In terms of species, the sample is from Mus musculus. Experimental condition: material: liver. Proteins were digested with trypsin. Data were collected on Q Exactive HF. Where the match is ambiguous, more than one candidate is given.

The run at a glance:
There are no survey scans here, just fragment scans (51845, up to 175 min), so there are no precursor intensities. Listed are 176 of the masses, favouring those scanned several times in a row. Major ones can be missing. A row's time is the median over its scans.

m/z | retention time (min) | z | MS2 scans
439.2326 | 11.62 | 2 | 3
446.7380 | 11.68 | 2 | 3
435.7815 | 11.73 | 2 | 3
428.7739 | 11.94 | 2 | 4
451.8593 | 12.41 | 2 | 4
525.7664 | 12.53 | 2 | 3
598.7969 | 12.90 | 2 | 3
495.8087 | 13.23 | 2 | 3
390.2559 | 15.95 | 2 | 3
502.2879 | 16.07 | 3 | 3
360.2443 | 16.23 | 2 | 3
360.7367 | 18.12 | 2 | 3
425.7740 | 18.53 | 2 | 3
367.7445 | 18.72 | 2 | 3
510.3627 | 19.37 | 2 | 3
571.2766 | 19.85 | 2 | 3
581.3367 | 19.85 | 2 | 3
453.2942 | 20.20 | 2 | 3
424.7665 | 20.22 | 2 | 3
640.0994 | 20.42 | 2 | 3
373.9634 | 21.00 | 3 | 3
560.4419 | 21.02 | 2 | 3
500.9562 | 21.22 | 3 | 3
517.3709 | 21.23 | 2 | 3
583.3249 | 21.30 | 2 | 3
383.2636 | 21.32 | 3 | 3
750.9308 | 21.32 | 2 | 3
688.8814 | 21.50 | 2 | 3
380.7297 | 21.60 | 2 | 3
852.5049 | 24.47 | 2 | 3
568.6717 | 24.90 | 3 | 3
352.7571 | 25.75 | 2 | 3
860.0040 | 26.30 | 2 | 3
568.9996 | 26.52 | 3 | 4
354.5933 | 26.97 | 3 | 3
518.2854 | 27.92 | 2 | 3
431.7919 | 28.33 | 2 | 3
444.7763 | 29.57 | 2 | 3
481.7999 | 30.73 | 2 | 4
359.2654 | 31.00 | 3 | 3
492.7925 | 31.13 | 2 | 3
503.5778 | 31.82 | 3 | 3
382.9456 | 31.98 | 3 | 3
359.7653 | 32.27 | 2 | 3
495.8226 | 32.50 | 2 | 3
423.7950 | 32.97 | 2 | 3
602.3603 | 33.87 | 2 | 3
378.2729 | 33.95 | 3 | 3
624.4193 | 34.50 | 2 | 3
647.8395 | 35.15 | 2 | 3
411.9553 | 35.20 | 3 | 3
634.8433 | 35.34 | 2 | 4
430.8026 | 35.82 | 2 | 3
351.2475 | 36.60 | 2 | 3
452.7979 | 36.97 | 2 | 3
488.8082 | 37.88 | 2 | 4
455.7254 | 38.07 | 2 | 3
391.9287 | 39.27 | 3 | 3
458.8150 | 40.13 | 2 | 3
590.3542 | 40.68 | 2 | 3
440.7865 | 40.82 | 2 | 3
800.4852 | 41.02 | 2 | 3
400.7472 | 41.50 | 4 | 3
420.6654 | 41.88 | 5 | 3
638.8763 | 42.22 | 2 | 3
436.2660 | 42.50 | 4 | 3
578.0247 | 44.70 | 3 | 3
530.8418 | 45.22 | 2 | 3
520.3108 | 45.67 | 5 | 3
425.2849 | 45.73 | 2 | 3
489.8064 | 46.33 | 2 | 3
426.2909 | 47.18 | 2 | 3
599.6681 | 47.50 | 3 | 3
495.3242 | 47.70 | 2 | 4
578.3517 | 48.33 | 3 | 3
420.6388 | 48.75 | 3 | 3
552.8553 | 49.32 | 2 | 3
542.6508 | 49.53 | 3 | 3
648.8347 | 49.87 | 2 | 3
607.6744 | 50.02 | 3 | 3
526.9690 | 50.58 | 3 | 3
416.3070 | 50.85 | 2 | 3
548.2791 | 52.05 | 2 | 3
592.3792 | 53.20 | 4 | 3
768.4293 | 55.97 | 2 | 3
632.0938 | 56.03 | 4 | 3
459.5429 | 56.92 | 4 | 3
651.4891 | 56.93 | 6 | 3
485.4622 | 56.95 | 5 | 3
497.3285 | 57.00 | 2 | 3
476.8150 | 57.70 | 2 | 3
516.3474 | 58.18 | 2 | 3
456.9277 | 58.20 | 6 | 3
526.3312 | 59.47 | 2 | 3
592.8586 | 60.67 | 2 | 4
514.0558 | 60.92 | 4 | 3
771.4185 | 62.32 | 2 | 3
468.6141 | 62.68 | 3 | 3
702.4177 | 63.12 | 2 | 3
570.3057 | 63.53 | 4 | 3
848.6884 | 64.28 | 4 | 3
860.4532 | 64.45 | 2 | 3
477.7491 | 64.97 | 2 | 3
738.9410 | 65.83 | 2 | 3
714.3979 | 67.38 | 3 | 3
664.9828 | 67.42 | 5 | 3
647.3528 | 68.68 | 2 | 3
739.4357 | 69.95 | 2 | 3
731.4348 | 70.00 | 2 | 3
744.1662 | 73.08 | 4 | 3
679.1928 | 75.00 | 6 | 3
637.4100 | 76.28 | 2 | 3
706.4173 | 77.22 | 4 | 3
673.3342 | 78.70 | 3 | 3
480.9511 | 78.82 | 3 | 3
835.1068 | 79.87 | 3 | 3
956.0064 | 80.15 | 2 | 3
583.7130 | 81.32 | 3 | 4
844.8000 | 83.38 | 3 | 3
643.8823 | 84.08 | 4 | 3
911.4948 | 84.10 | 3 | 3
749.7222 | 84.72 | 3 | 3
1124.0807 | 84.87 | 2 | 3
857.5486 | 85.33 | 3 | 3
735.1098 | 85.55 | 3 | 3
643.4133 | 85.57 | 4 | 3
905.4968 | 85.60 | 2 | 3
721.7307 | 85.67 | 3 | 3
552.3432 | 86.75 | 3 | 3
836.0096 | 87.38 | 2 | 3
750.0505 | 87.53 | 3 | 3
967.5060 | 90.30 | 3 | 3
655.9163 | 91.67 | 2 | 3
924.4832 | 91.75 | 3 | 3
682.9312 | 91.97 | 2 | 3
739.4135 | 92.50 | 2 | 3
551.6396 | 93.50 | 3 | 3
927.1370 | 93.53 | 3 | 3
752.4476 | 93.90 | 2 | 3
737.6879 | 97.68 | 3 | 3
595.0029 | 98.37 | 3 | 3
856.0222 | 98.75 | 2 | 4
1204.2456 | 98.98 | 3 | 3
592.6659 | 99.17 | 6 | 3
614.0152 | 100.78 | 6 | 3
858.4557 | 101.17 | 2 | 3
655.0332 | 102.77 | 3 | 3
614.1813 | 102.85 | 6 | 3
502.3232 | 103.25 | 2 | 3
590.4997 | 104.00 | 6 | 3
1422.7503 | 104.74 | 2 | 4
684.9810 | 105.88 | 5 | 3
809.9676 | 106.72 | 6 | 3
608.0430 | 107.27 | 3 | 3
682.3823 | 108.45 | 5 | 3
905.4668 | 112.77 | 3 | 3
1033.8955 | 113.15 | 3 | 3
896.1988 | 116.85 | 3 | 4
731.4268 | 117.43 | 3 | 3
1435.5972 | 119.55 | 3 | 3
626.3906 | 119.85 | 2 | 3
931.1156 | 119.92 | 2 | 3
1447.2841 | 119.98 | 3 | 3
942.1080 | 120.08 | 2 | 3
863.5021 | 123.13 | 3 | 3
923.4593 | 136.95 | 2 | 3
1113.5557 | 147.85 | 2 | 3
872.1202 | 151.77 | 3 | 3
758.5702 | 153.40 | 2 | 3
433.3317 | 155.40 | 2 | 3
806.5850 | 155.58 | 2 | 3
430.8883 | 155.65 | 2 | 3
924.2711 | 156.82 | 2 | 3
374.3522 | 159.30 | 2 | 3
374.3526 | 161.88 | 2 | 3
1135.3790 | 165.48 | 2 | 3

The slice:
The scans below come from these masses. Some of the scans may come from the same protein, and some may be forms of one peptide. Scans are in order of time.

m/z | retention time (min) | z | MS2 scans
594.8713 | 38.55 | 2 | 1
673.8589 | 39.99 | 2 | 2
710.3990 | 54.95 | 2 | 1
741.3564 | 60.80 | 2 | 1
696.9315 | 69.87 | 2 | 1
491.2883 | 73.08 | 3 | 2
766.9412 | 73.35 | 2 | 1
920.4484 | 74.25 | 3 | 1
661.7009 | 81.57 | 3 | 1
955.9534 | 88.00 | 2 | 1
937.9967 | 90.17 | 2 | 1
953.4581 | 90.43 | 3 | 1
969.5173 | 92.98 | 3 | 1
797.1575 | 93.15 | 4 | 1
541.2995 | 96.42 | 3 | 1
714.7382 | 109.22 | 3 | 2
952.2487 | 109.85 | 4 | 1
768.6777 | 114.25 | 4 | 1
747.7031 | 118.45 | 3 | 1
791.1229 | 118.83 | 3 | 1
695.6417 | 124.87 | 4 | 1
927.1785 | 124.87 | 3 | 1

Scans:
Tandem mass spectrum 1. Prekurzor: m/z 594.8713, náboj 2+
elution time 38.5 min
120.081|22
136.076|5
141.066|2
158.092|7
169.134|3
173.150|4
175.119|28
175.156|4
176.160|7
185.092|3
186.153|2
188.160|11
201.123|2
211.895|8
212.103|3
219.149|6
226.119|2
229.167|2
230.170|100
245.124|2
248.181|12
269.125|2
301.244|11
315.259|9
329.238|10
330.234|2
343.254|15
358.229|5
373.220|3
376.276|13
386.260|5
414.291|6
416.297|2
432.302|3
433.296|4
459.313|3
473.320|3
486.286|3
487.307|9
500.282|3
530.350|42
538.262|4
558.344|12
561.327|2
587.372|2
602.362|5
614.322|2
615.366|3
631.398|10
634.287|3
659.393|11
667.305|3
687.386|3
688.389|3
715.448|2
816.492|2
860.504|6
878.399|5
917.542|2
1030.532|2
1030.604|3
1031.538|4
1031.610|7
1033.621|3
Ranking:
1. (+229.16)-VGTATPGK(+229.16) (confident, 99%)
From: 1,4-alpha-glucan-branching enzyme (Gbe1, Q9D6Y9)
Peak annotations: {"whole tag": 230.17, "a1": 301.24, "b1": 329.24, "y1": 376.28, "b2": 386.26, "y2": 433.30, "a3": 459.31, "b3": 487.31, "y3": 530.35, "b4": 558.34, "y4": 631.40, "b5": 659.39, "y7": 860.50}

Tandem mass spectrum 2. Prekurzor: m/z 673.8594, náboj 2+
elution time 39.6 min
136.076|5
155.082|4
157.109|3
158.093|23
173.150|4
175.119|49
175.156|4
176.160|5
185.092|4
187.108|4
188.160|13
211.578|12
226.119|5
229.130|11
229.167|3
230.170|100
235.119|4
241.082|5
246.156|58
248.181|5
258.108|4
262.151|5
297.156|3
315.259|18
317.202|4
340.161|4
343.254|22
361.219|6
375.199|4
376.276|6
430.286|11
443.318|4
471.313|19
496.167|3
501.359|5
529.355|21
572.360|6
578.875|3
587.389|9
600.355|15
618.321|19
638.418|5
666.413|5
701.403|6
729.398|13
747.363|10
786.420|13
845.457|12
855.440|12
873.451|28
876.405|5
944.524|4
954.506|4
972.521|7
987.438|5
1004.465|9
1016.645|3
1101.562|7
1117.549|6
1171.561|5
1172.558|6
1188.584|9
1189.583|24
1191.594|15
Ranking:
1. (+229.16)-LQEEGSVEAR (confident, 99%)
From: Coiled-coil domain-containing protein 124 (Ccdc124, Q9D8X2)
Peak annotations: {"y1-H2O": 157.11, "y1-NH3": 158.09, "y1": 175.12, "int SV": 187.11, "y2-NH3": 229.13, "whole tag": 230.17, "y2": 246.16, "int QE": 258.11, "a1": 315.26, "b1": 343.25, "y3": 375.20, "a2": 443.32, "b2": 471.31, "a3": 572.36, "b3": 600.36, "y6": 618.32, "a4": 701.40, "b4": 729.40, "y7": 747.36, "b5": 786.42, "a6": 845.46, "b6-H2O": 855.44, "b6": 873.45, "y8": 876.41, "a7": 944.52, "b7-H2O": 954.51, "b7": 972.52, "y9-NH3": 987.44, "y9": 1004.47, "b8": 1101.56}

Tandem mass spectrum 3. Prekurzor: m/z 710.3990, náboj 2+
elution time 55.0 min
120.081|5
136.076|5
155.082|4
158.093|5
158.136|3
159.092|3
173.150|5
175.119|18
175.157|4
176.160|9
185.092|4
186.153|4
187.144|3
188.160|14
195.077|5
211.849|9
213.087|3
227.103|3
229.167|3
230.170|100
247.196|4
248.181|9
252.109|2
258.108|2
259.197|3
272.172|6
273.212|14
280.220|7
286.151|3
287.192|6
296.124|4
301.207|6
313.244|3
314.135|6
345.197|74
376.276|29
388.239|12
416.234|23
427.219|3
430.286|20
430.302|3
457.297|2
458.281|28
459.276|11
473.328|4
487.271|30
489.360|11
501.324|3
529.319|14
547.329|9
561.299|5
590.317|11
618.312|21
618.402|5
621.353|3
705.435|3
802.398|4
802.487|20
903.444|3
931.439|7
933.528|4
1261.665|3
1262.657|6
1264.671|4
Ranking:
1. (+229.16)-GEAMPSELK(+229.16) (confident, 99%)
From: Glyoxylate reductase/hydroxypyruvate reductase (Grhpr, Q91Z53)
Peak annotations: {"whole tag": 230.17, "a1": 259.20, "b1": 287.19, "int PSE-H2O": 296.12, "int PSE": 314.14, "y1": 376.28, "a2": 388.24, "b2": 416.23, "int PSEL": 427.22, "a3": 459.28, "b3": 487.27, "y2": 489.36, "a4": 590.32, "b4": 618.31, "y3": 618.40, "y4": 705.44, "b6": 802.40, "y5": 802.49, "a7": 903.44, "b7": 931.44, "y6": 933.53}

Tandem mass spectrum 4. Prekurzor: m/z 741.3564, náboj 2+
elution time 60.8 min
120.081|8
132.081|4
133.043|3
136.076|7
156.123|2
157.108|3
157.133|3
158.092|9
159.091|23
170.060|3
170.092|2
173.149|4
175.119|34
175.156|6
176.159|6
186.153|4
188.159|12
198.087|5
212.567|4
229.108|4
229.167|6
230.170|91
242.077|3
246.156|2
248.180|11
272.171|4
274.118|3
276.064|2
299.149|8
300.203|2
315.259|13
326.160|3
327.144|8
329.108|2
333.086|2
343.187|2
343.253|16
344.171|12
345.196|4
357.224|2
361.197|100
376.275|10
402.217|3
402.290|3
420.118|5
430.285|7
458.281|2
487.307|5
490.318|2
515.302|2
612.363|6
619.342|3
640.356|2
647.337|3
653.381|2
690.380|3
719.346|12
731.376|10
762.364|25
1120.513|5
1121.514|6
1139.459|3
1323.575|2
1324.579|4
Ranking:
1. (+229.16)-LSGC(+57.02)DVGSDWR picked at isotope +1 (confident, 99%)
From: H-2 class I histocompatibility antigen, D-K alpha chain (H2-D1, P14426)
Peak annotations: {"imm. C(cam)": 133.04, "y1-H2O": 157.11, "y1-NH3": 158.09, "imm. W": 159.09, "y1": 175.12, "whole tag": 230.17, "int C(+57.02)D": 276.06, "a1": 315.26, "int GC(+57.02)D": 333.09, "y2-H2O": 343.19, "b1": 343.25, "y2-NH3": 344.17, "y2": 361.20, "a2": 402.29, "int SGC(+57.02)D": 420.12, "b2": 430.29, "b3": 487.31, "a4": 619.34, "b4": 647.34, "y6": 719.35, "b5": 762.36, "b9": 1120.51, "b9 13C": 1121.51}

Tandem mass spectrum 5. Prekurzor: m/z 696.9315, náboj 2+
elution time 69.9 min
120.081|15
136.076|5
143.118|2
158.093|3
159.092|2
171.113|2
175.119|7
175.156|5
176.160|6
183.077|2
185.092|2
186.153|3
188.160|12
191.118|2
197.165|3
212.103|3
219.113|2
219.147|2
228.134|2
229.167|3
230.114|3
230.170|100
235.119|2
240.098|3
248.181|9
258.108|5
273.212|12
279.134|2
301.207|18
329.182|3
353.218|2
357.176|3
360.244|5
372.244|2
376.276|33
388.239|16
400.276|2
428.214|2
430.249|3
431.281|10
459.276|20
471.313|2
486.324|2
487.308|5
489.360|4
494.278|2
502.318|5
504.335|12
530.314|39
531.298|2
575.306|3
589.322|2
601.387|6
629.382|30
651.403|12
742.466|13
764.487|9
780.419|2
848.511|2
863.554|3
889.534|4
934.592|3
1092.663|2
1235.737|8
Ranking:
1. (+229.16)-ASAAVLFQK(+229.16) (confident, 99%)
From: Phenazine biosynthesis-like domain-containing protein 2 (Pbld2, Q9CXN7)
Peak annotations: {"imm. F": 120.08, "int AV-CO": 143.12, "int AV": 171.11, "int SAA-H2O": 212.10, "int SAA": 230.11, "whole tag": 230.17, "a1": 273.21, "b1": 301.21, "int SAAV": 329.18, "a2": 360.24, "y1": 376.28, "b2": 388.24, "a3": 431.28, "b3": 459.28, "y2-H2O": 486.32, "y2-NH3": 487.31, "a4": 502.32, "y2": 504.34, "b4": 530.31, "a5": 601.39, "b5": 629.38, "y3": 651.40, "b6": 742.47, "y4": 764.49, "y5": 863.55, "b7": 889.53, "y6": 934.59, "y8": 1092.66}

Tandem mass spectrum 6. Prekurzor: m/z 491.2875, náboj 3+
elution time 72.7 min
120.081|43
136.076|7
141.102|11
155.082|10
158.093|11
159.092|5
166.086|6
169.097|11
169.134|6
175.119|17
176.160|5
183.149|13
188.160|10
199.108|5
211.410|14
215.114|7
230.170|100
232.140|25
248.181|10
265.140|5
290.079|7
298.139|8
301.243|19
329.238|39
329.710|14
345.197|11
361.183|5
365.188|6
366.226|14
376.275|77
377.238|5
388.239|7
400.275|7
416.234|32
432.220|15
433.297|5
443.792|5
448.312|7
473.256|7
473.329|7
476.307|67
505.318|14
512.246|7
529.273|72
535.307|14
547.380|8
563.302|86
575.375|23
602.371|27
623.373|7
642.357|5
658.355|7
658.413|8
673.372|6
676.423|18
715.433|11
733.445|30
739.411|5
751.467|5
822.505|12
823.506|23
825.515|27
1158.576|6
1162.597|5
Ranking:
1. (+229.16)-VFVTGPLPAEGR (confident, 99%)
From: Glyoxylate reductase/hydroxypyruvate reductase (Grhpr, Q91Z53)
Peak annotations: {"imm. F": 120.08, "int PA-CO": 141.10, "int GP": 155.08, "y1-NH3": 158.09, "int PA": 169.10, "y1": 175.12, "y2-NH3": 215.11, "whole tag": 230.17, "y2": 232.14, "y5^2": 265.14, "int PAE": 298.14, "a1": 301.24, "b1": 329.24, "y3": 361.18, "y4": 432.22, "a2": 448.31, "b2": 476.31, "y5-NH3": 512.25, "y5": 529.27, "a3": 547.38, "y11-H2O^2": 563.30, "b3": 575.38, "y6": 642.36, "b4-H2O": 658.41, "b4": 676.42, "b5-H2O": 715.43, "b5": 733.45, "y7": 739.41}

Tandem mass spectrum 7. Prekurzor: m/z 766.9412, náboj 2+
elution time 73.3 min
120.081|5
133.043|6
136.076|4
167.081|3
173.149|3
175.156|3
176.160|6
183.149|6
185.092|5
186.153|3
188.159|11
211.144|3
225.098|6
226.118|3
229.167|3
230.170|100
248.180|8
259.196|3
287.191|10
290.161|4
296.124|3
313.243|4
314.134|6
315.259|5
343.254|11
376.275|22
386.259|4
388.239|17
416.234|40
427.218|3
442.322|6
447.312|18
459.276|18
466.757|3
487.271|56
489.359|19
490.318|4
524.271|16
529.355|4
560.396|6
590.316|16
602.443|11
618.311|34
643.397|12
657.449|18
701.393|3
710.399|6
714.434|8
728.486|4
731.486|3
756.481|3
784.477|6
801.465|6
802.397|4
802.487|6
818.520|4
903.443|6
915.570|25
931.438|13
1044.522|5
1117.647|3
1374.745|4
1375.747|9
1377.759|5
Relative to scan 3, the neutral mass is about 113.08 Da heavier. Recurring here: that scan's b1, b2, b3, b4, b6 and b7. Shifted by that mass: scan 3's y1 to 489.36 (y2 here), y2 to 602.44 (y3 here), y3 to 731.49 (y4 here), y4 to 818.52 (y5 here), y5 to 915.57 (y6 here).
Ranking:
1. (+229.16)-GEAMPSELK(+229.16)L (confident, 99%)
From: Glyoxylate reductase/hydroxypyruvate reductase (Grhpr, Q91Z53)
Peak annotations: {"whole tag": 230.17, "a1": 259.20, "b1": 287.19, "int PSE-H2O": 296.12, "int PSE": 314.13, "a2": 388.24, "b2": 416.23, "int PSEL": 427.22, "a3": 459.28, "b3": 487.27, "y2": 489.36, "a4": 590.32, "y3": 602.44, "b4": 618.31, "b9^2": 701.39, "y4": 731.49, "int PSELK(+229.16)": 784.48, "b6": 802.40, "y5": 818.52, "a7": 903.44, "y6": 915.57, "b7": 931.44, "b8": 1044.52, "y8": 1117.65}

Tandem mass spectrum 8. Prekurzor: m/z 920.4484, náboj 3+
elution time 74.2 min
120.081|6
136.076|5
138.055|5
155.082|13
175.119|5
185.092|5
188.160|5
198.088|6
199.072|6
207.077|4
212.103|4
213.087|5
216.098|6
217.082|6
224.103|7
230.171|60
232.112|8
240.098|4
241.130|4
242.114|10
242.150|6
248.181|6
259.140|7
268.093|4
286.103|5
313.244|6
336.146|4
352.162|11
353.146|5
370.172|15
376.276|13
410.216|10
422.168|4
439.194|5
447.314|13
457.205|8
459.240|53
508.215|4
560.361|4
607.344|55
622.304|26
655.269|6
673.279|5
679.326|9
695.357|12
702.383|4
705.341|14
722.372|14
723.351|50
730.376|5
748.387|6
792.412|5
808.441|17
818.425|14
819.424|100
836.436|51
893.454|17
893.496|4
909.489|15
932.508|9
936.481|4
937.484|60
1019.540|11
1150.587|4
Ranking:
1. (+229.16)-GGDYTLTPGSQSSEMSLPDC(+57.02)K(+229.16)A (confident, 99%)
From: H-2 class I histocompatibility antigen, D-K alpha chain (H2-D1, P14426)
Peak annotations: {"imm. Y": 136.08, "int PG": 155.08, "int PD-CO": 185.09, "int SQ-H2O": 198.09, "int SE-H2O": 199.07, "int PD": 213.09, "int SQ": 216.10, "int SE": 217.08, "int PGS-H2O": 224.10, "whole tag": 230.17, "int PGS": 242.11, "int PGSQ": 370.17, "y5^2": 410.22, "y2": 447.31, "int PGSQS": 457.21, "b3": 459.24, "y3": 607.34, "b4": 622.30, "a5": 695.36, "b5-H2O": 705.34, "y4": 722.37, "b5": 723.35, "int PDC(+57.02)K(+229.16)": 730.38, "a6": 808.44, "b6-H2O": 818.43, "y5": 819.42, "b6": 836.44, "a7": 909.49, "y6": 932.51, "b7": 937.48, "y7": 1019.54, "y8": 1150.59}

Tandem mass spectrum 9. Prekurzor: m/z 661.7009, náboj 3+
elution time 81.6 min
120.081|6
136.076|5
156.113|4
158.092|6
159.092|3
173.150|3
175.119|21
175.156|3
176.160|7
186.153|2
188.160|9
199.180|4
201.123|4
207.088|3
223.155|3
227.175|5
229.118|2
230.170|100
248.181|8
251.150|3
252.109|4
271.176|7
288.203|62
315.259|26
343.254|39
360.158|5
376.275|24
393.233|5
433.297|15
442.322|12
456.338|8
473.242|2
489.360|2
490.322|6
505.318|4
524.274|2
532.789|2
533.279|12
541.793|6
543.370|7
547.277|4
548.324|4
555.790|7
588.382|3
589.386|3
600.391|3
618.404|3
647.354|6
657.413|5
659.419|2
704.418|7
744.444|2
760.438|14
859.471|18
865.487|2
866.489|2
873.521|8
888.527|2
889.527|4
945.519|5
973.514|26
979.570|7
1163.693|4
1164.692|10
Ranking:
1. (+229.16)-IVTGGSDNHLILMDLR (confident, 99%)
From: Serine hydroxymethyltransferase, cytosolic (Shmt1, P50431)
Peak annotations: {"y1-NH3": 158.09, "y1": 175.12, "int LI-CO": 199.18, "int VT": 201.12, "int HL-CO": 223.16, "int LI": 227.18, "int DL": 229.12, "whole tag": 230.17, "int HL": 251.15, "int NH": 252.11, "y2-NH3": 271.18, "y2": 288.20, "a1": 315.26, "b1": 343.25, "int LMD": 360.16, "b2": 442.32, "int ILMD": 473.24, "b3": 543.37, "b9-NH3^2": 547.28, "b9^2": 555.79, "b4": 600.39, "y5": 647.35, "b5": 657.41, "b6": 744.44, "y6": 760.44, "b7": 859.47, "y7": 873.52, "a8": 945.52, "b8": 973.51}

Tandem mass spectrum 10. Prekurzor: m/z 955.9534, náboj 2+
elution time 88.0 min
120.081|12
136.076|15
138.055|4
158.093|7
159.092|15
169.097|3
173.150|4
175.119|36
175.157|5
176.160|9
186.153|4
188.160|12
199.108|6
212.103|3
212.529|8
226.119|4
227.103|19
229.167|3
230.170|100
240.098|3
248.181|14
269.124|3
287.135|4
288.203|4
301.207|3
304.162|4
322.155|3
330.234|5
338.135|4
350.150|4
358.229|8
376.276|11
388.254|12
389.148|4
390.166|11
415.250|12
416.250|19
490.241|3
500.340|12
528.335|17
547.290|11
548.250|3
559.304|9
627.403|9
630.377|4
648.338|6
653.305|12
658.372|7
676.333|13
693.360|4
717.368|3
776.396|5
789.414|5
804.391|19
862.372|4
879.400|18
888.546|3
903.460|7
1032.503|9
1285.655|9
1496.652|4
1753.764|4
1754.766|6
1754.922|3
Ranking:
1. (+229.16)-WMEQVEPEYWER (confident, 99%)
From: H-2 class I histocompatibility antigen, K-K alpha chain (H2-K1, P04223)
Peak annotations: {"imm. Y": 136.08, "y1-NH3": 158.09, "imm. W": 159.09, "y1": 175.12, "whole tag": 230.17, "y2-NH3": 287.14, "y2": 304.16, "a1": 388.25, "int MEQ": 389.15, "int PEY": 390.17, "b1": 416.25, "y3": 490.24, "b2": 547.29, "a3": 648.34, "y4": 653.31, "b3": 676.33, "a4": 776.40, "b4": 804.39, "y6-NH3": 862.37, "y6": 879.40, "b5": 903.46, "b6": 1032.50}
Apparently also in the isolation window: (+229.16)-AGSNVMQTFTFYASEDK(+229.16)LENR (3+, m/z 956.15): b2 358.23, b4 559.30, b5 658.37, b6 789.41, y5 888.55

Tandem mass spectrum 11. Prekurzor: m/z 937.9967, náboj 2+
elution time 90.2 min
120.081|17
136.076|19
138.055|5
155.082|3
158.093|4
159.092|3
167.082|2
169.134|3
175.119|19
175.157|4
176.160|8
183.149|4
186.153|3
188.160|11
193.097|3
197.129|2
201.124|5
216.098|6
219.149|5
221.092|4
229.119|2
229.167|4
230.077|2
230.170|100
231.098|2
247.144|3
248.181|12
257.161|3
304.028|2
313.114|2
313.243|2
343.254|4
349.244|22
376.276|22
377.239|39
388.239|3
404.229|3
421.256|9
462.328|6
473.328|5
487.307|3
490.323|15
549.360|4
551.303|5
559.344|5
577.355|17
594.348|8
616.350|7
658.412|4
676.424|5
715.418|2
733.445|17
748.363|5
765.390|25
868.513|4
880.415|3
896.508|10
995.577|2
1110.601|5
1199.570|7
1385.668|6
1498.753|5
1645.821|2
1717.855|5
Ranking:
1. (+229.16)-FISVGYVDNTEFVR (fairly confident, 90%)
2. (+229.16)-FISVGYVDDTQFVR (doubtful, 5%)
Another sequence also explains some of the peaks.
From: H-2 class I histocompatibility antigen, D-K alpha chain (H2-D1, P14426)
Peak annotations for the leading candidate: {"imm. F": 120.08, "imm. Y": 136.08, "y1-NH3": 158.09, "y1": 175.12, "int GY-CO": 193.10, "int IS": 201.12, "int NT": 216.10, "int FV-CO": 219.15, "int GY": 221.09, "int DN": 230.08, "whole tag": 230.17, "int TE": 231.10, "int FV": 247.14, "y2-NH3": 257.16, "a1": 349.24, "b1": 377.24, "y3-NH3": 404.23, "y3": 421.26, "a2": 462.33, "b2": 490.32, "a3": 549.36, "b3-H2O": 559.34, "b3": 577.36, "b4-H2O": 658.41, "b4": 676.42, "b5": 733.45, "y6-NH3": 748.36, "y6": 765.39, "a6": 868.51, "y7": 880.42, "b6": 896.51, "b7": 995.58, "b8": 1110.60, "y10": 1199.57, "y12": 1385.67, "y13": 1498.75}

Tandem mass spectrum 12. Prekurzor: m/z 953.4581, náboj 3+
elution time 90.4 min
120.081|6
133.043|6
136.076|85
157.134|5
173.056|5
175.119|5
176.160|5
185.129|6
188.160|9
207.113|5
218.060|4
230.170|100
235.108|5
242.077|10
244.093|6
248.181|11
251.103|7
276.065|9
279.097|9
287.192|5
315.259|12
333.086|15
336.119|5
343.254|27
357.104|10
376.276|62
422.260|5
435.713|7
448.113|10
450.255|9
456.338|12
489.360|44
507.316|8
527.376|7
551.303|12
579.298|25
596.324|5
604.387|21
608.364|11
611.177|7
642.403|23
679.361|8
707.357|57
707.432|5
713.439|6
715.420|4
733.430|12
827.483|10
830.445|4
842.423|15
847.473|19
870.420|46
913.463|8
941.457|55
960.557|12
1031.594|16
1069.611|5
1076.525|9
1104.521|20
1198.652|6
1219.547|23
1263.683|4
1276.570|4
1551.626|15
Ranking:
1. (+229.16)-GYEQYAYDGC(+57.02)DYIALNEDLK(+229.16) (confident, 99%)
From: H-2 class I histocompatibility antigen, K-K alpha chain (H2-K1, P04223)
Peak annotations: {"imm. C(cam)": 133.04, "imm. Y": 136.08, "int IA-CO": 157.13, "int DG": 173.06, "int IA": 185.13, "int YA-CO": 207.11, "int GC(+57.02)": 218.06, "whole tag": 230.17, "int YA": 235.11, "int NE": 244.09, "int YD-CO": 251.10, "int C(+57.02)D": 276.07, "int YD": 279.10, "b1": 287.19, "int DGC(+57.02)": 333.09, "int YDG": 336.12, "y1": 376.28, "a2": 422.26, "int DGC(+57.02)D": 448.11, "b2": 450.26, "y2": 489.36, "a3": 551.30, "b3": 579.30, "y3": 604.39, "a4": 679.36, "b4": 707.36, "y4-H2O": 715.42, "y4": 733.43, "y5-NH3": 830.45, "a5": 842.42, "y5": 847.47, "b5": 870.42, "a6": 913.46, "b6": 941.46, "y6": 960.56, "y7": 1031.59, "a7": 1076.53, "b7": 1104.52, "b8": 1219.55, "b9": 1276.57, "b11": 1551.63}

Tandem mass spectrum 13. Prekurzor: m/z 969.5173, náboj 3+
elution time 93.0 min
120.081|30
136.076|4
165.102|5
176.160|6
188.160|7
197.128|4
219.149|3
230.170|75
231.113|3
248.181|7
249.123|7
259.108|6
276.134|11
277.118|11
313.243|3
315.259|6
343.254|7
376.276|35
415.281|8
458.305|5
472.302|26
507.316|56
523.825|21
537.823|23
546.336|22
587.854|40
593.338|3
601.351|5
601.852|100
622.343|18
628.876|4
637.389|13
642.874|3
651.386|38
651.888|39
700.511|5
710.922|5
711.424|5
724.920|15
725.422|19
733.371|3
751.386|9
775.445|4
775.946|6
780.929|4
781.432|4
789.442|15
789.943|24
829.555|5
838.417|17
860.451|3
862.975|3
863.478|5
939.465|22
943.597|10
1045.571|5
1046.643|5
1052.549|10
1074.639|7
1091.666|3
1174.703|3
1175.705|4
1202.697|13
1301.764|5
Ranking:
1. (+229.16)-IK(+229.16)ENMQVFEFQLSSEDM(+15.99)K(+229.16) (confident, 99%)
From: Aldo-keto reductase family 1 member C21 (Akr1c21, Q91WR5)
Peak annotations: {"imm. F": 120.08, "whole tag": 230.17, "int FE-CO": 249.12, "int FE-H2O": 259.11, "int FQ": 276.13, "int FE": 277.12, "a1": 315.26, "b1": 343.25, "y1": 376.28, "b3^2": 415.28, "b4^2": 472.30, "b5^2": 537.82, "b6-NH3^2": 593.34, "int K(+229.16)EN": 601.35, "b6^2": 601.85, "b7-NH3^2": 642.87, "b7^2": 651.39, "b7^2 13C": 651.89, "b2": 700.51, "b8^2": 724.92, "b8^2 13C": 725.42, "b9-NH3^2": 780.93, "b9-NH3^2 13C": 781.43, "b9^2": 789.44, "b9^2 13C": 789.94, "b3": 829.56, "b10^2": 862.98, "b10^2 13C": 863.48, "b4": 943.60, "a5": 1046.64, "b5": 1074.64, "a6": 1174.70, "b6": 1202.70, "b7": 1301.76}

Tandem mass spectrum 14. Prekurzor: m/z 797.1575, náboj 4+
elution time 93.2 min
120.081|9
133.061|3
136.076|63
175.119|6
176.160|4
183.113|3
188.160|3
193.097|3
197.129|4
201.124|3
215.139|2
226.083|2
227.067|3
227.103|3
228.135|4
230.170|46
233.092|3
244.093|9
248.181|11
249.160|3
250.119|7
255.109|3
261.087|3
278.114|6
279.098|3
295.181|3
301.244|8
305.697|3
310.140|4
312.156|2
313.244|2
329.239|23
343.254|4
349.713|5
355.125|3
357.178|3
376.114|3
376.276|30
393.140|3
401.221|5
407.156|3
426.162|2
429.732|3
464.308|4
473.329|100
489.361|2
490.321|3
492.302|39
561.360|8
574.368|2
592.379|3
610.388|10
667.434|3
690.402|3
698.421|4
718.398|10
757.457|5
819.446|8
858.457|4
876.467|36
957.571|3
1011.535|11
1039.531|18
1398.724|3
Ranking:
1. (+229.16)-VYPETGYINYDQLEENASLFHPK(+229.16) (confident, 99%)
From: Serine hydroxymethyltransferase, cytosolic (Shmt1, P50431)
Peak annotations: {"imm. F": 120.08, "imm. Y": 136.08, "int SL-H2O": 183.11, "int SL": 201.12, "int PE": 227.10, "int IN": 228.14, "whole tag": 230.17, "int DQ": 244.09, "int NY-CO": 250.12, "int NY": 278.11, "int YD": 279.10, "a1": 301.24, "y3^2": 305.70, "b1": 329.24, "int DQL": 357.18, "y1": 376.28, "int NYD": 393.14, "int YDQ": 407.16, "a2": 464.31, "y2": 473.33, "b2": 492.30, "a3": 561.36, "y3-H2O": 592.38, "y3": 610.39, "a4": 690.40, "b4": 718.40, "y4": 757.46, "b5": 819.45, "b6-H2O": 858.46, "b6": 876.47, "y6": 957.57, "a7": 1011.54, "b7": 1039.53}

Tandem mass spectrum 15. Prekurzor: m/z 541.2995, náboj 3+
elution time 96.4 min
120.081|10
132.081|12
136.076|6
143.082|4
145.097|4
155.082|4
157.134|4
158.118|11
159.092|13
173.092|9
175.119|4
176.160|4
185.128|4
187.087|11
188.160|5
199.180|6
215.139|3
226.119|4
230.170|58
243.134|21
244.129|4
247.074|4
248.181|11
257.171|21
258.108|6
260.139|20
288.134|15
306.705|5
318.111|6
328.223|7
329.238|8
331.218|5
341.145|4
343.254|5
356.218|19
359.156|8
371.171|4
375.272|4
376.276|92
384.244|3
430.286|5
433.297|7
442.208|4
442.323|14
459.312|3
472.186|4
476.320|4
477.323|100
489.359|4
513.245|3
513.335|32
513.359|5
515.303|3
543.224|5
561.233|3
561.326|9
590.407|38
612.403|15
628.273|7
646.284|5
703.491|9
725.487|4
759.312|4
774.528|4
Ranking:
1. TWTAADMAALITK(+229.16) (confident, 99%)
From: H-2 class I histocompatibility antigen, D-K alpha chain (H2-D1, P14426) (or a close relative)
Peak annotations: {"int AA": 143.08, "int TA-CO": 145.10, "int TA-H2O": 155.08, "int AL-CO": 157.13, "imm. W": 159.09, "int TA": 173.09, "int AL": 185.13, "int IT": 215.14, "int TAA-H2O": 226.12, "whole tag": 230.17, "int TAA": 244.13, "int DM": 247.07, "int AAD": 258.11, "a2": 260.14, "b2": 288.13, "int ADM": 318.11, "int LIT": 328.22, "int TAAD": 359.16, "b3-H2O": 371.17, "y1": 376.28, "b4-H2O": 442.21, "y2-H2O": 459.31, "y2": 477.32, "b5-H2O": 513.25, "y3": 590.41, "b6-H2O": 628.27, "b6": 646.28, "y4": 703.49, "b7-H2O": 759.31, "y5": 774.53}

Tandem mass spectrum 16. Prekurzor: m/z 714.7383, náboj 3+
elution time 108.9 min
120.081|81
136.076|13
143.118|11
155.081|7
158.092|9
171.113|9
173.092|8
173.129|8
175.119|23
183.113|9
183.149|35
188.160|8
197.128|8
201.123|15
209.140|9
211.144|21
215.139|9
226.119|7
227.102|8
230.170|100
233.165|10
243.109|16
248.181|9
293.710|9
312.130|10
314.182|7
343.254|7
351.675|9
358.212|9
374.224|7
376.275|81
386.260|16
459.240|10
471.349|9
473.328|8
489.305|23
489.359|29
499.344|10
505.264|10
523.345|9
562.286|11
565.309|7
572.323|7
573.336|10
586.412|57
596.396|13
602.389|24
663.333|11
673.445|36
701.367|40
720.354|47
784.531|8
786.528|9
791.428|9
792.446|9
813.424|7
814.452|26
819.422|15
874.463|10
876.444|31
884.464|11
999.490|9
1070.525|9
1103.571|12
Ranking:
1. MK(+229.16)LPIFIADAFTATAFR (fairly confident, 95%)
From: Phenazine biosynthesis-like domain-containing protein 2 (Pbld2, Q9CXN7) (or a close relative)
Peak annotations: {"imm. F": 120.08, "y1-NH3": 158.09, "y1": 175.12, "whole tag": 230.17, "b2": 489.31, "y5": 565.31, "b3": 602.39, "y7": 813.42, "y8": 884.46, "y9": 999.49, "y10": 1070.53}

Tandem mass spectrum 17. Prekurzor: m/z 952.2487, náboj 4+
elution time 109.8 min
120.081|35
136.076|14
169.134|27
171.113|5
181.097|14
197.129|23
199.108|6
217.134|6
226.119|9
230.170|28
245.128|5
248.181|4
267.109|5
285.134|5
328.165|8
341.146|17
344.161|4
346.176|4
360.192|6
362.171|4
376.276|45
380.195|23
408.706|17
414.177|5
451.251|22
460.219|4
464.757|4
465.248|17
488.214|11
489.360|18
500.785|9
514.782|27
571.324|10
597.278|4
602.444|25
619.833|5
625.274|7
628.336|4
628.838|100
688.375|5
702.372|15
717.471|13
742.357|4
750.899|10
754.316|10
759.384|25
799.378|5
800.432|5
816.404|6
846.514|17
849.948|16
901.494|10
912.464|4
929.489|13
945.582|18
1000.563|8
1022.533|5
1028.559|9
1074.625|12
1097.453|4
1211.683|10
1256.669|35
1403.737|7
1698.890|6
Ranking:
1. (+229.16)-REEDGIVLDFPVYPTFPQDFHEVEDLIK(+229.16) (confident, 99%)
From: Phenazine biosynthesis-like domain-containing protein 2 (Pbld2, Q9CXN7)
Peak annotations: {"imm. F": 120.08, "imm. Y": 136.08, "int PV-CO": 169.13, "int GI": 171.11, "int PT-H2O": 181.10, "int PV": 197.13, "int PT": 199.11, "int FP-CO": 217.13, "int PQ": 226.12, "whole tag": 230.17, "int FP": 245.13, "int HE": 267.11, "int FH": 285.13, "int PTF-H2O": 328.17, "int PQD": 341.15, "int YPT-H2O": 344.16, "int PTF": 346.18, "int PVY": 360.19, "int YPT": 362.17, "y1": 376.28, "b4^2": 380.20, "b5^2": 408.71, "int FHE": 414.18, "b6^2": 465.25, "int FPQD": 488.21, "y2": 489.36, "b7^2": 514.78, "b8^2": 571.32, "y3": 602.44, "b9-H2O^2": 619.83, "int PQDFH": 625.27, "b9^2": 628.84, "b10^2": 702.37, "y4": 717.47, "b4-NH3": 742.36, "b11^2": 750.90, "int PQDFHE": 754.32, "b4": 759.38, "b5-NH3": 799.38, "b12^2": 800.43, "b5": 816.40, "y5": 846.51, "y12^2": 849.95, "a6": 901.49, "b6-NH3": 912.46, "b6": 929.49, "y6": 945.58, "a7": 1000.56, "y15^2": 1022.53, "b7": 1028.56, "y7": 1074.63, "y8": 1211.68, "b9": 1256.67, "b10": 1403.74, "y12": 1698.89}

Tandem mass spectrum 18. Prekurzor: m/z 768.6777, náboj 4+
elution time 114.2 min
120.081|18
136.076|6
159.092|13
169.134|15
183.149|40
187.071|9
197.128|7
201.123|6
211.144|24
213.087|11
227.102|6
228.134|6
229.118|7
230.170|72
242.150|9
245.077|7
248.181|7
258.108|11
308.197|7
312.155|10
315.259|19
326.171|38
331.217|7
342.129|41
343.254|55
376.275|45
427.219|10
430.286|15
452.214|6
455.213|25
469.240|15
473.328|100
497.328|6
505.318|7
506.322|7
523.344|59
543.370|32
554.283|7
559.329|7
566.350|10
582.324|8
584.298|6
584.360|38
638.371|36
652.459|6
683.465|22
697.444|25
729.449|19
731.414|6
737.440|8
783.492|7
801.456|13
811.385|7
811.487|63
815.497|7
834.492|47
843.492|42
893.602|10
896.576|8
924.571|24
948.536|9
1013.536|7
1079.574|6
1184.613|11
Ranking:
1. (+229.16)-IPGSINIP(+15.99)LDEVGEALQMNPVDFK(+229.16) picked at isotope +1 (tentative, 50%)
2. (+229.16)-IPGSINIPLDEVGEALQM(+15.99)NPVDFK(+229.16) picked at isotope +1 (tentative, 40%)
These differ only in where the modification sits.
From: Thiosulfate sulfurtransferase/rhodanese-like domain-containing protein 3 (Tstd3, Q9D0B5)
Peak annotations for the leading candidate: {"imm. F": 120.08, "whole tag": 230.17, "int GEA": 258.11, "int PVD": 312.16, "a1": 315.26, "b1": 343.25, "y1": 376.28, "int PGSIN": 469.24, "b3": 497.33, "y2-NH3": 506.32, "y2": 523.34, "b4-H2O": 566.35, "int PGSINI": 582.32, "b4": 584.36, "y3": 638.37, "b5": 697.44, "y4": 737.44, "a6": 783.49, "b6": 811.49, "y5": 834.49, "a7": 896.58, "b7": 924.57, "y6": 948.54, "y7": 1079.57}

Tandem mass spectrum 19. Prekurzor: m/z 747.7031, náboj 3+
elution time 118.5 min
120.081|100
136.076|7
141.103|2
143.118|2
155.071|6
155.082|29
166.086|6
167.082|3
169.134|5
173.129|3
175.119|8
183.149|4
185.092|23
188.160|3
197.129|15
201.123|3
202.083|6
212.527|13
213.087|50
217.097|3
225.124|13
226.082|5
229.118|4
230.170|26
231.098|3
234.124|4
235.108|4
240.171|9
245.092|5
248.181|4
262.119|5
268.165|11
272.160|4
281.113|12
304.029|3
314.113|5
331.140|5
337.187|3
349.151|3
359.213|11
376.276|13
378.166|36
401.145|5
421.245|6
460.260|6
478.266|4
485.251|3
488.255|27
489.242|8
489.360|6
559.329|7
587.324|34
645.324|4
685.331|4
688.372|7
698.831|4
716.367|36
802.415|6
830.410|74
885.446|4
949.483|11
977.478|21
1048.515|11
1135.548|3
Ranking:
1. (+229.16)-EEVENFASNFSLPGLPDF (confident, 99%)
From: Serine hydroxymethyltransferase, cytosolic (Shmt1, P50431)
Peak annotations: {"imm. F": 120.08, "int PG": 155.08, "y1": 166.09, "int SL-CO": 173.13, "int PD-CO": 185.09, "int SL": 201.12, "int SN": 202.08, "int PD": 213.09, "int FS-H2O": 217.10, "int EV": 229.12, "whole tag": 230.17, "int NF-CO": 234.12, "int FS": 235.11, "int NF": 262.12, "int LPG": 268.17, "y2": 281.11, "int SNF-H2O": 331.14, "int SNF": 349.15, "b1": 359.21, "y3": 378.17, "a2": 460.26, "b2": 488.26, "a3": 559.33, "b3": 587.32, "y6": 645.32, "a4": 688.37, "b4": 716.37, "a5": 802.42, "b5": 830.41, "a6": 949.48, "b6": 977.48, "b7": 1048.52, "b8": 1135.55}

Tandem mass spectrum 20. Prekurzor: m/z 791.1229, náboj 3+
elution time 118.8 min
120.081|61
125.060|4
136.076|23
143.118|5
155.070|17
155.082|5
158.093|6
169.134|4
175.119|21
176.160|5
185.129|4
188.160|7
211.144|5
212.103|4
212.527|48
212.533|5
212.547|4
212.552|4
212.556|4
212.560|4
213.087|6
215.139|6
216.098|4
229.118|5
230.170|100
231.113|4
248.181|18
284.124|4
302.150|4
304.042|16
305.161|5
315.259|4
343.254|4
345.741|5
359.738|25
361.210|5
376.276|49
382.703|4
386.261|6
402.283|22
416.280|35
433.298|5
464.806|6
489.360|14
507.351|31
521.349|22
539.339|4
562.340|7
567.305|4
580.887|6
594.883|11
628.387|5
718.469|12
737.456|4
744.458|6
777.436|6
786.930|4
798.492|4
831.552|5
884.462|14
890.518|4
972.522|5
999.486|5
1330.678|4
Relative to scan 16, the neutral mass is about 229.15 Da heavier. The peaks in common include that scan's y1, y8 and y9. Shifted by that mass: that scan's b2 to 718.47, b3 to 831.55.
Ranking:
1. (+229.16)-MK(+229.16)LPIFIADAFTATAFR (confident, 99%)
From: Phenazine biosynthesis-like domain-containing protein 2 (Pbld2, Q9CXN7) (or a close relative)
Peak annotations: {"imm. F": 120.08, "y1-NH3": 158.09, "y1": 175.12, "whole tag": 230.17, "y2-NH3": 305.16, "b2^2": 359.74, "b1": 361.21, "b3^2": 416.28, "b4^2": 464.81, "b5^2": 521.35, "b6^2": 594.88, "b2": 718.47, "b9^2": 744.46, "b3": 831.55, "y8": 884.46, "y9": 999.49, "y12": 1330.68}

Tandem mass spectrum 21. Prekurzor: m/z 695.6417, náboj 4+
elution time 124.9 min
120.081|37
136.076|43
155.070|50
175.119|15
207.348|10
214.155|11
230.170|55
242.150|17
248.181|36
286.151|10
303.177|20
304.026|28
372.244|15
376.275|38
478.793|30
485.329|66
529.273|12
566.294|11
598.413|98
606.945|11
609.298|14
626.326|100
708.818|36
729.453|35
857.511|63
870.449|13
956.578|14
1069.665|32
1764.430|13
Ranking:
1. (+229.16)-AALIMQVLQLTADQIAMLPPEQR (confident, 99%)
From: Cleavage stimulation factor subunit 2 (Cstf2, Q8BIQ5) (or a close relative)
Peak annotations: {"y1": 175.12, "int LQ-CO": 214.16, "whole tag": 230.17, "int LQ": 242.15, "y2-NH3": 286.15, "y2": 303.18, "b2": 372.24, "b3": 485.33, "y4": 529.27, "b4": 598.41, "y5-NH3": 609.30, "y5": 626.33, "b5": 729.45, "b6": 857.51, "y7": 870.45, "b7": 956.58, "b8": 1069.67}

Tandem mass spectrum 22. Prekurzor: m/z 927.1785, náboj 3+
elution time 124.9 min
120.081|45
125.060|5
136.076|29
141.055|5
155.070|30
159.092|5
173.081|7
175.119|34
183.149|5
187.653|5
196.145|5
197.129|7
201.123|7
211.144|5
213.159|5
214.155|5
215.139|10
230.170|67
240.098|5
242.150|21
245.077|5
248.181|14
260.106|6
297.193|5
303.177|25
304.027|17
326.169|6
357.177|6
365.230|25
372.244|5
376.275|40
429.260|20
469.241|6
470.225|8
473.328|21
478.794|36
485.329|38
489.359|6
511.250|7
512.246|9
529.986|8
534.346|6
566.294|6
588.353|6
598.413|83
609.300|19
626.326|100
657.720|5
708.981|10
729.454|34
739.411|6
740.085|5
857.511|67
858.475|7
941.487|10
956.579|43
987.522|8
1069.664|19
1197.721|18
Same neutral mass as scan 21, in a different charge state and at about the same time. The peaks in common include scan 21's b4, b5, b6, b7, b8, y1, y2 and y5.
Ranking:
1. (+229.16)-AALIMQVLQLTADQIAMLPPEQR (fairly confident, 90%)
From: Cleavage stimulation factor subunit 2 (Cstf2, Q8BIQ5) (or a close relative)
Peak annotations: {"y1": 175.12, "int LP-CO": 183.15, "int LT-H2O": 197.13, "int LP": 211.14, "int VL": 213.16, "int LQ-CO": 214.16, "int LT": 215.14, "whole tag": 230.17, "int LQ": 242.15, "int MQ": 260.11, "y2": 303.18, "int DQI": 357.18, "b2": 372.24, "b3": 485.33, "y4-NH3": 512.25, "b4": 598.41, "y5-NH3": 609.30, "y5": 626.33, "b5": 729.45, "y6": 739.41, "b6": 857.51, "y8": 941.49, "b7": 956.58, "b8": 1069.66, "b9": 1197.72}

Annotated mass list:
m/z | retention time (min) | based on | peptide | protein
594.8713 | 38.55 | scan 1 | (+229.16)-VGTATPGK(+229.16) | Gbe1
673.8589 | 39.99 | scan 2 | (+229.16)-LQEEGSVEAR | Ccdc124
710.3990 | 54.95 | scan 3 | (+229.16)-GEAMPSELK(+229.16) | Grhpr
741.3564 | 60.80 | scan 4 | (+229.16)-LSGC(+57.02)DVGSDWR picked at isotope +1 | H2-D1
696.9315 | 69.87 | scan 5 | (+229.16)-ASAAVLFQK(+229.16) | Pbld2
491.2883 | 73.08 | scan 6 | (+229.16)-VFVTGPLPAEGR | Grhpr
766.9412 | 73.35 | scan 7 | (+229.16)-GEAMPSELK(+229.16)L | Grhpr
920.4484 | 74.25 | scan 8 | (+229.16)-GGDYTLTPGSQSSEMSLPDC(+57.02)K(+229.16)A | H2-D1
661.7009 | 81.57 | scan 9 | (+229.16)-IVTGGSDNHLILMDLR | Shmt1
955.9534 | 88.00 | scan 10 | (+229.16)-WMEQVEPEYWER | H2-K1
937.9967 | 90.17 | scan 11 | (+229.16)-FISVGYVDNTEFVR | H2-D1
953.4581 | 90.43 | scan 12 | (+229.16)-GYEQYAYDGC(+57.02)DYIALNEDLK(+229.16) | H2-K1
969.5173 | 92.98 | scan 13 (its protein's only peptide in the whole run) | (+229.16)-IK(+229.16)ENMQVFEFQLSSEDM(+15.99)K(+229.16) | Akr1c21 (rests on one peptide)
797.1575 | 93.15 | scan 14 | (+229.16)-VYPETGYINYDQLEENASLFHPK(+229.16) | Shmt1
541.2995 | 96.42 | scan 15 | TWTAADMAALITK(+229.16) | H2-D1 (or a close relative)
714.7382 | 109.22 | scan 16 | MK(+229.16)LPIFIADAFTATAFR | Pbld2 (or a close relative)
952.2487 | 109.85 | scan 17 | (+229.16)-REEDGIVLDFPVYPTFPQDFHEVEDLIK(+229.16) | Pbld2
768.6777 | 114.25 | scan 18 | (+229.16)-IPGSINIP(+15.99)LDEVGEALQMNPVDFK(+229.16) picked at isotope +1 (site uncertain) | Tstd3
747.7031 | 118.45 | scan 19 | (+229.16)-EEVENFASNFSLPGLPDF | Shmt1
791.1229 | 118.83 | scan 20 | (+229.16)-MK(+229.16)LPIFIADAFTATAFR | Pbld2 (or a close relative)
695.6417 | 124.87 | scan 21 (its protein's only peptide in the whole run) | (+229.16)-AALIMQVLQLTADQIAMLPPEQR | Cstf2 (or a close relative) (rests on one peptide)
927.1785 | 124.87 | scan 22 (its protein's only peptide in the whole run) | (+229.16)-AALIMQVLQLTADQIAMLPPEQR | Cstf2 (or a close relative) (rests on one peptide)

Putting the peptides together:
- Scans 3, 6 and 7: 3 peptides of Glyoxylate reductase/hydroxypyruvate reductase (Grhpr, Q91Z53). These scans cover residues 9-20 and 319-328 of its 328 residues.
- Scans 4, 8, 11 and 15: 4 peptides of H-2 class I histocompatibility antigen, D-K alpha chain (H2-D1, P14426). These scans cover residues 46-59, 122-132, 156-168 and 341-362 of its 362 residues. 1 of the peptides could also come from a close relative.
- Scans 5, 16, 17 and 20: 3 peptides of Phenazine biosynthesis-like domain-containing protein 2 (Pbld2, Q9CXN7). These scans cover residues 1-17, 85-93 and 114-141 of its 288 residues. 1 of the peptides could also come from a close relative.
- Scans 9, 14 and 19: 3 peptides of Serine hydroxymethyltransferase, cytosolic (Shmt1, P50431). These scans cover residues 168-190, 343-358 and 461-478 of its 478 residues.
- Scans 10 and 12: 2 peptides of H-2 class I histocompatibility antigen, K-K alpha chain (H2-K1, P04223). These scans cover residues 72-83 and 133-152 of its 369 residues.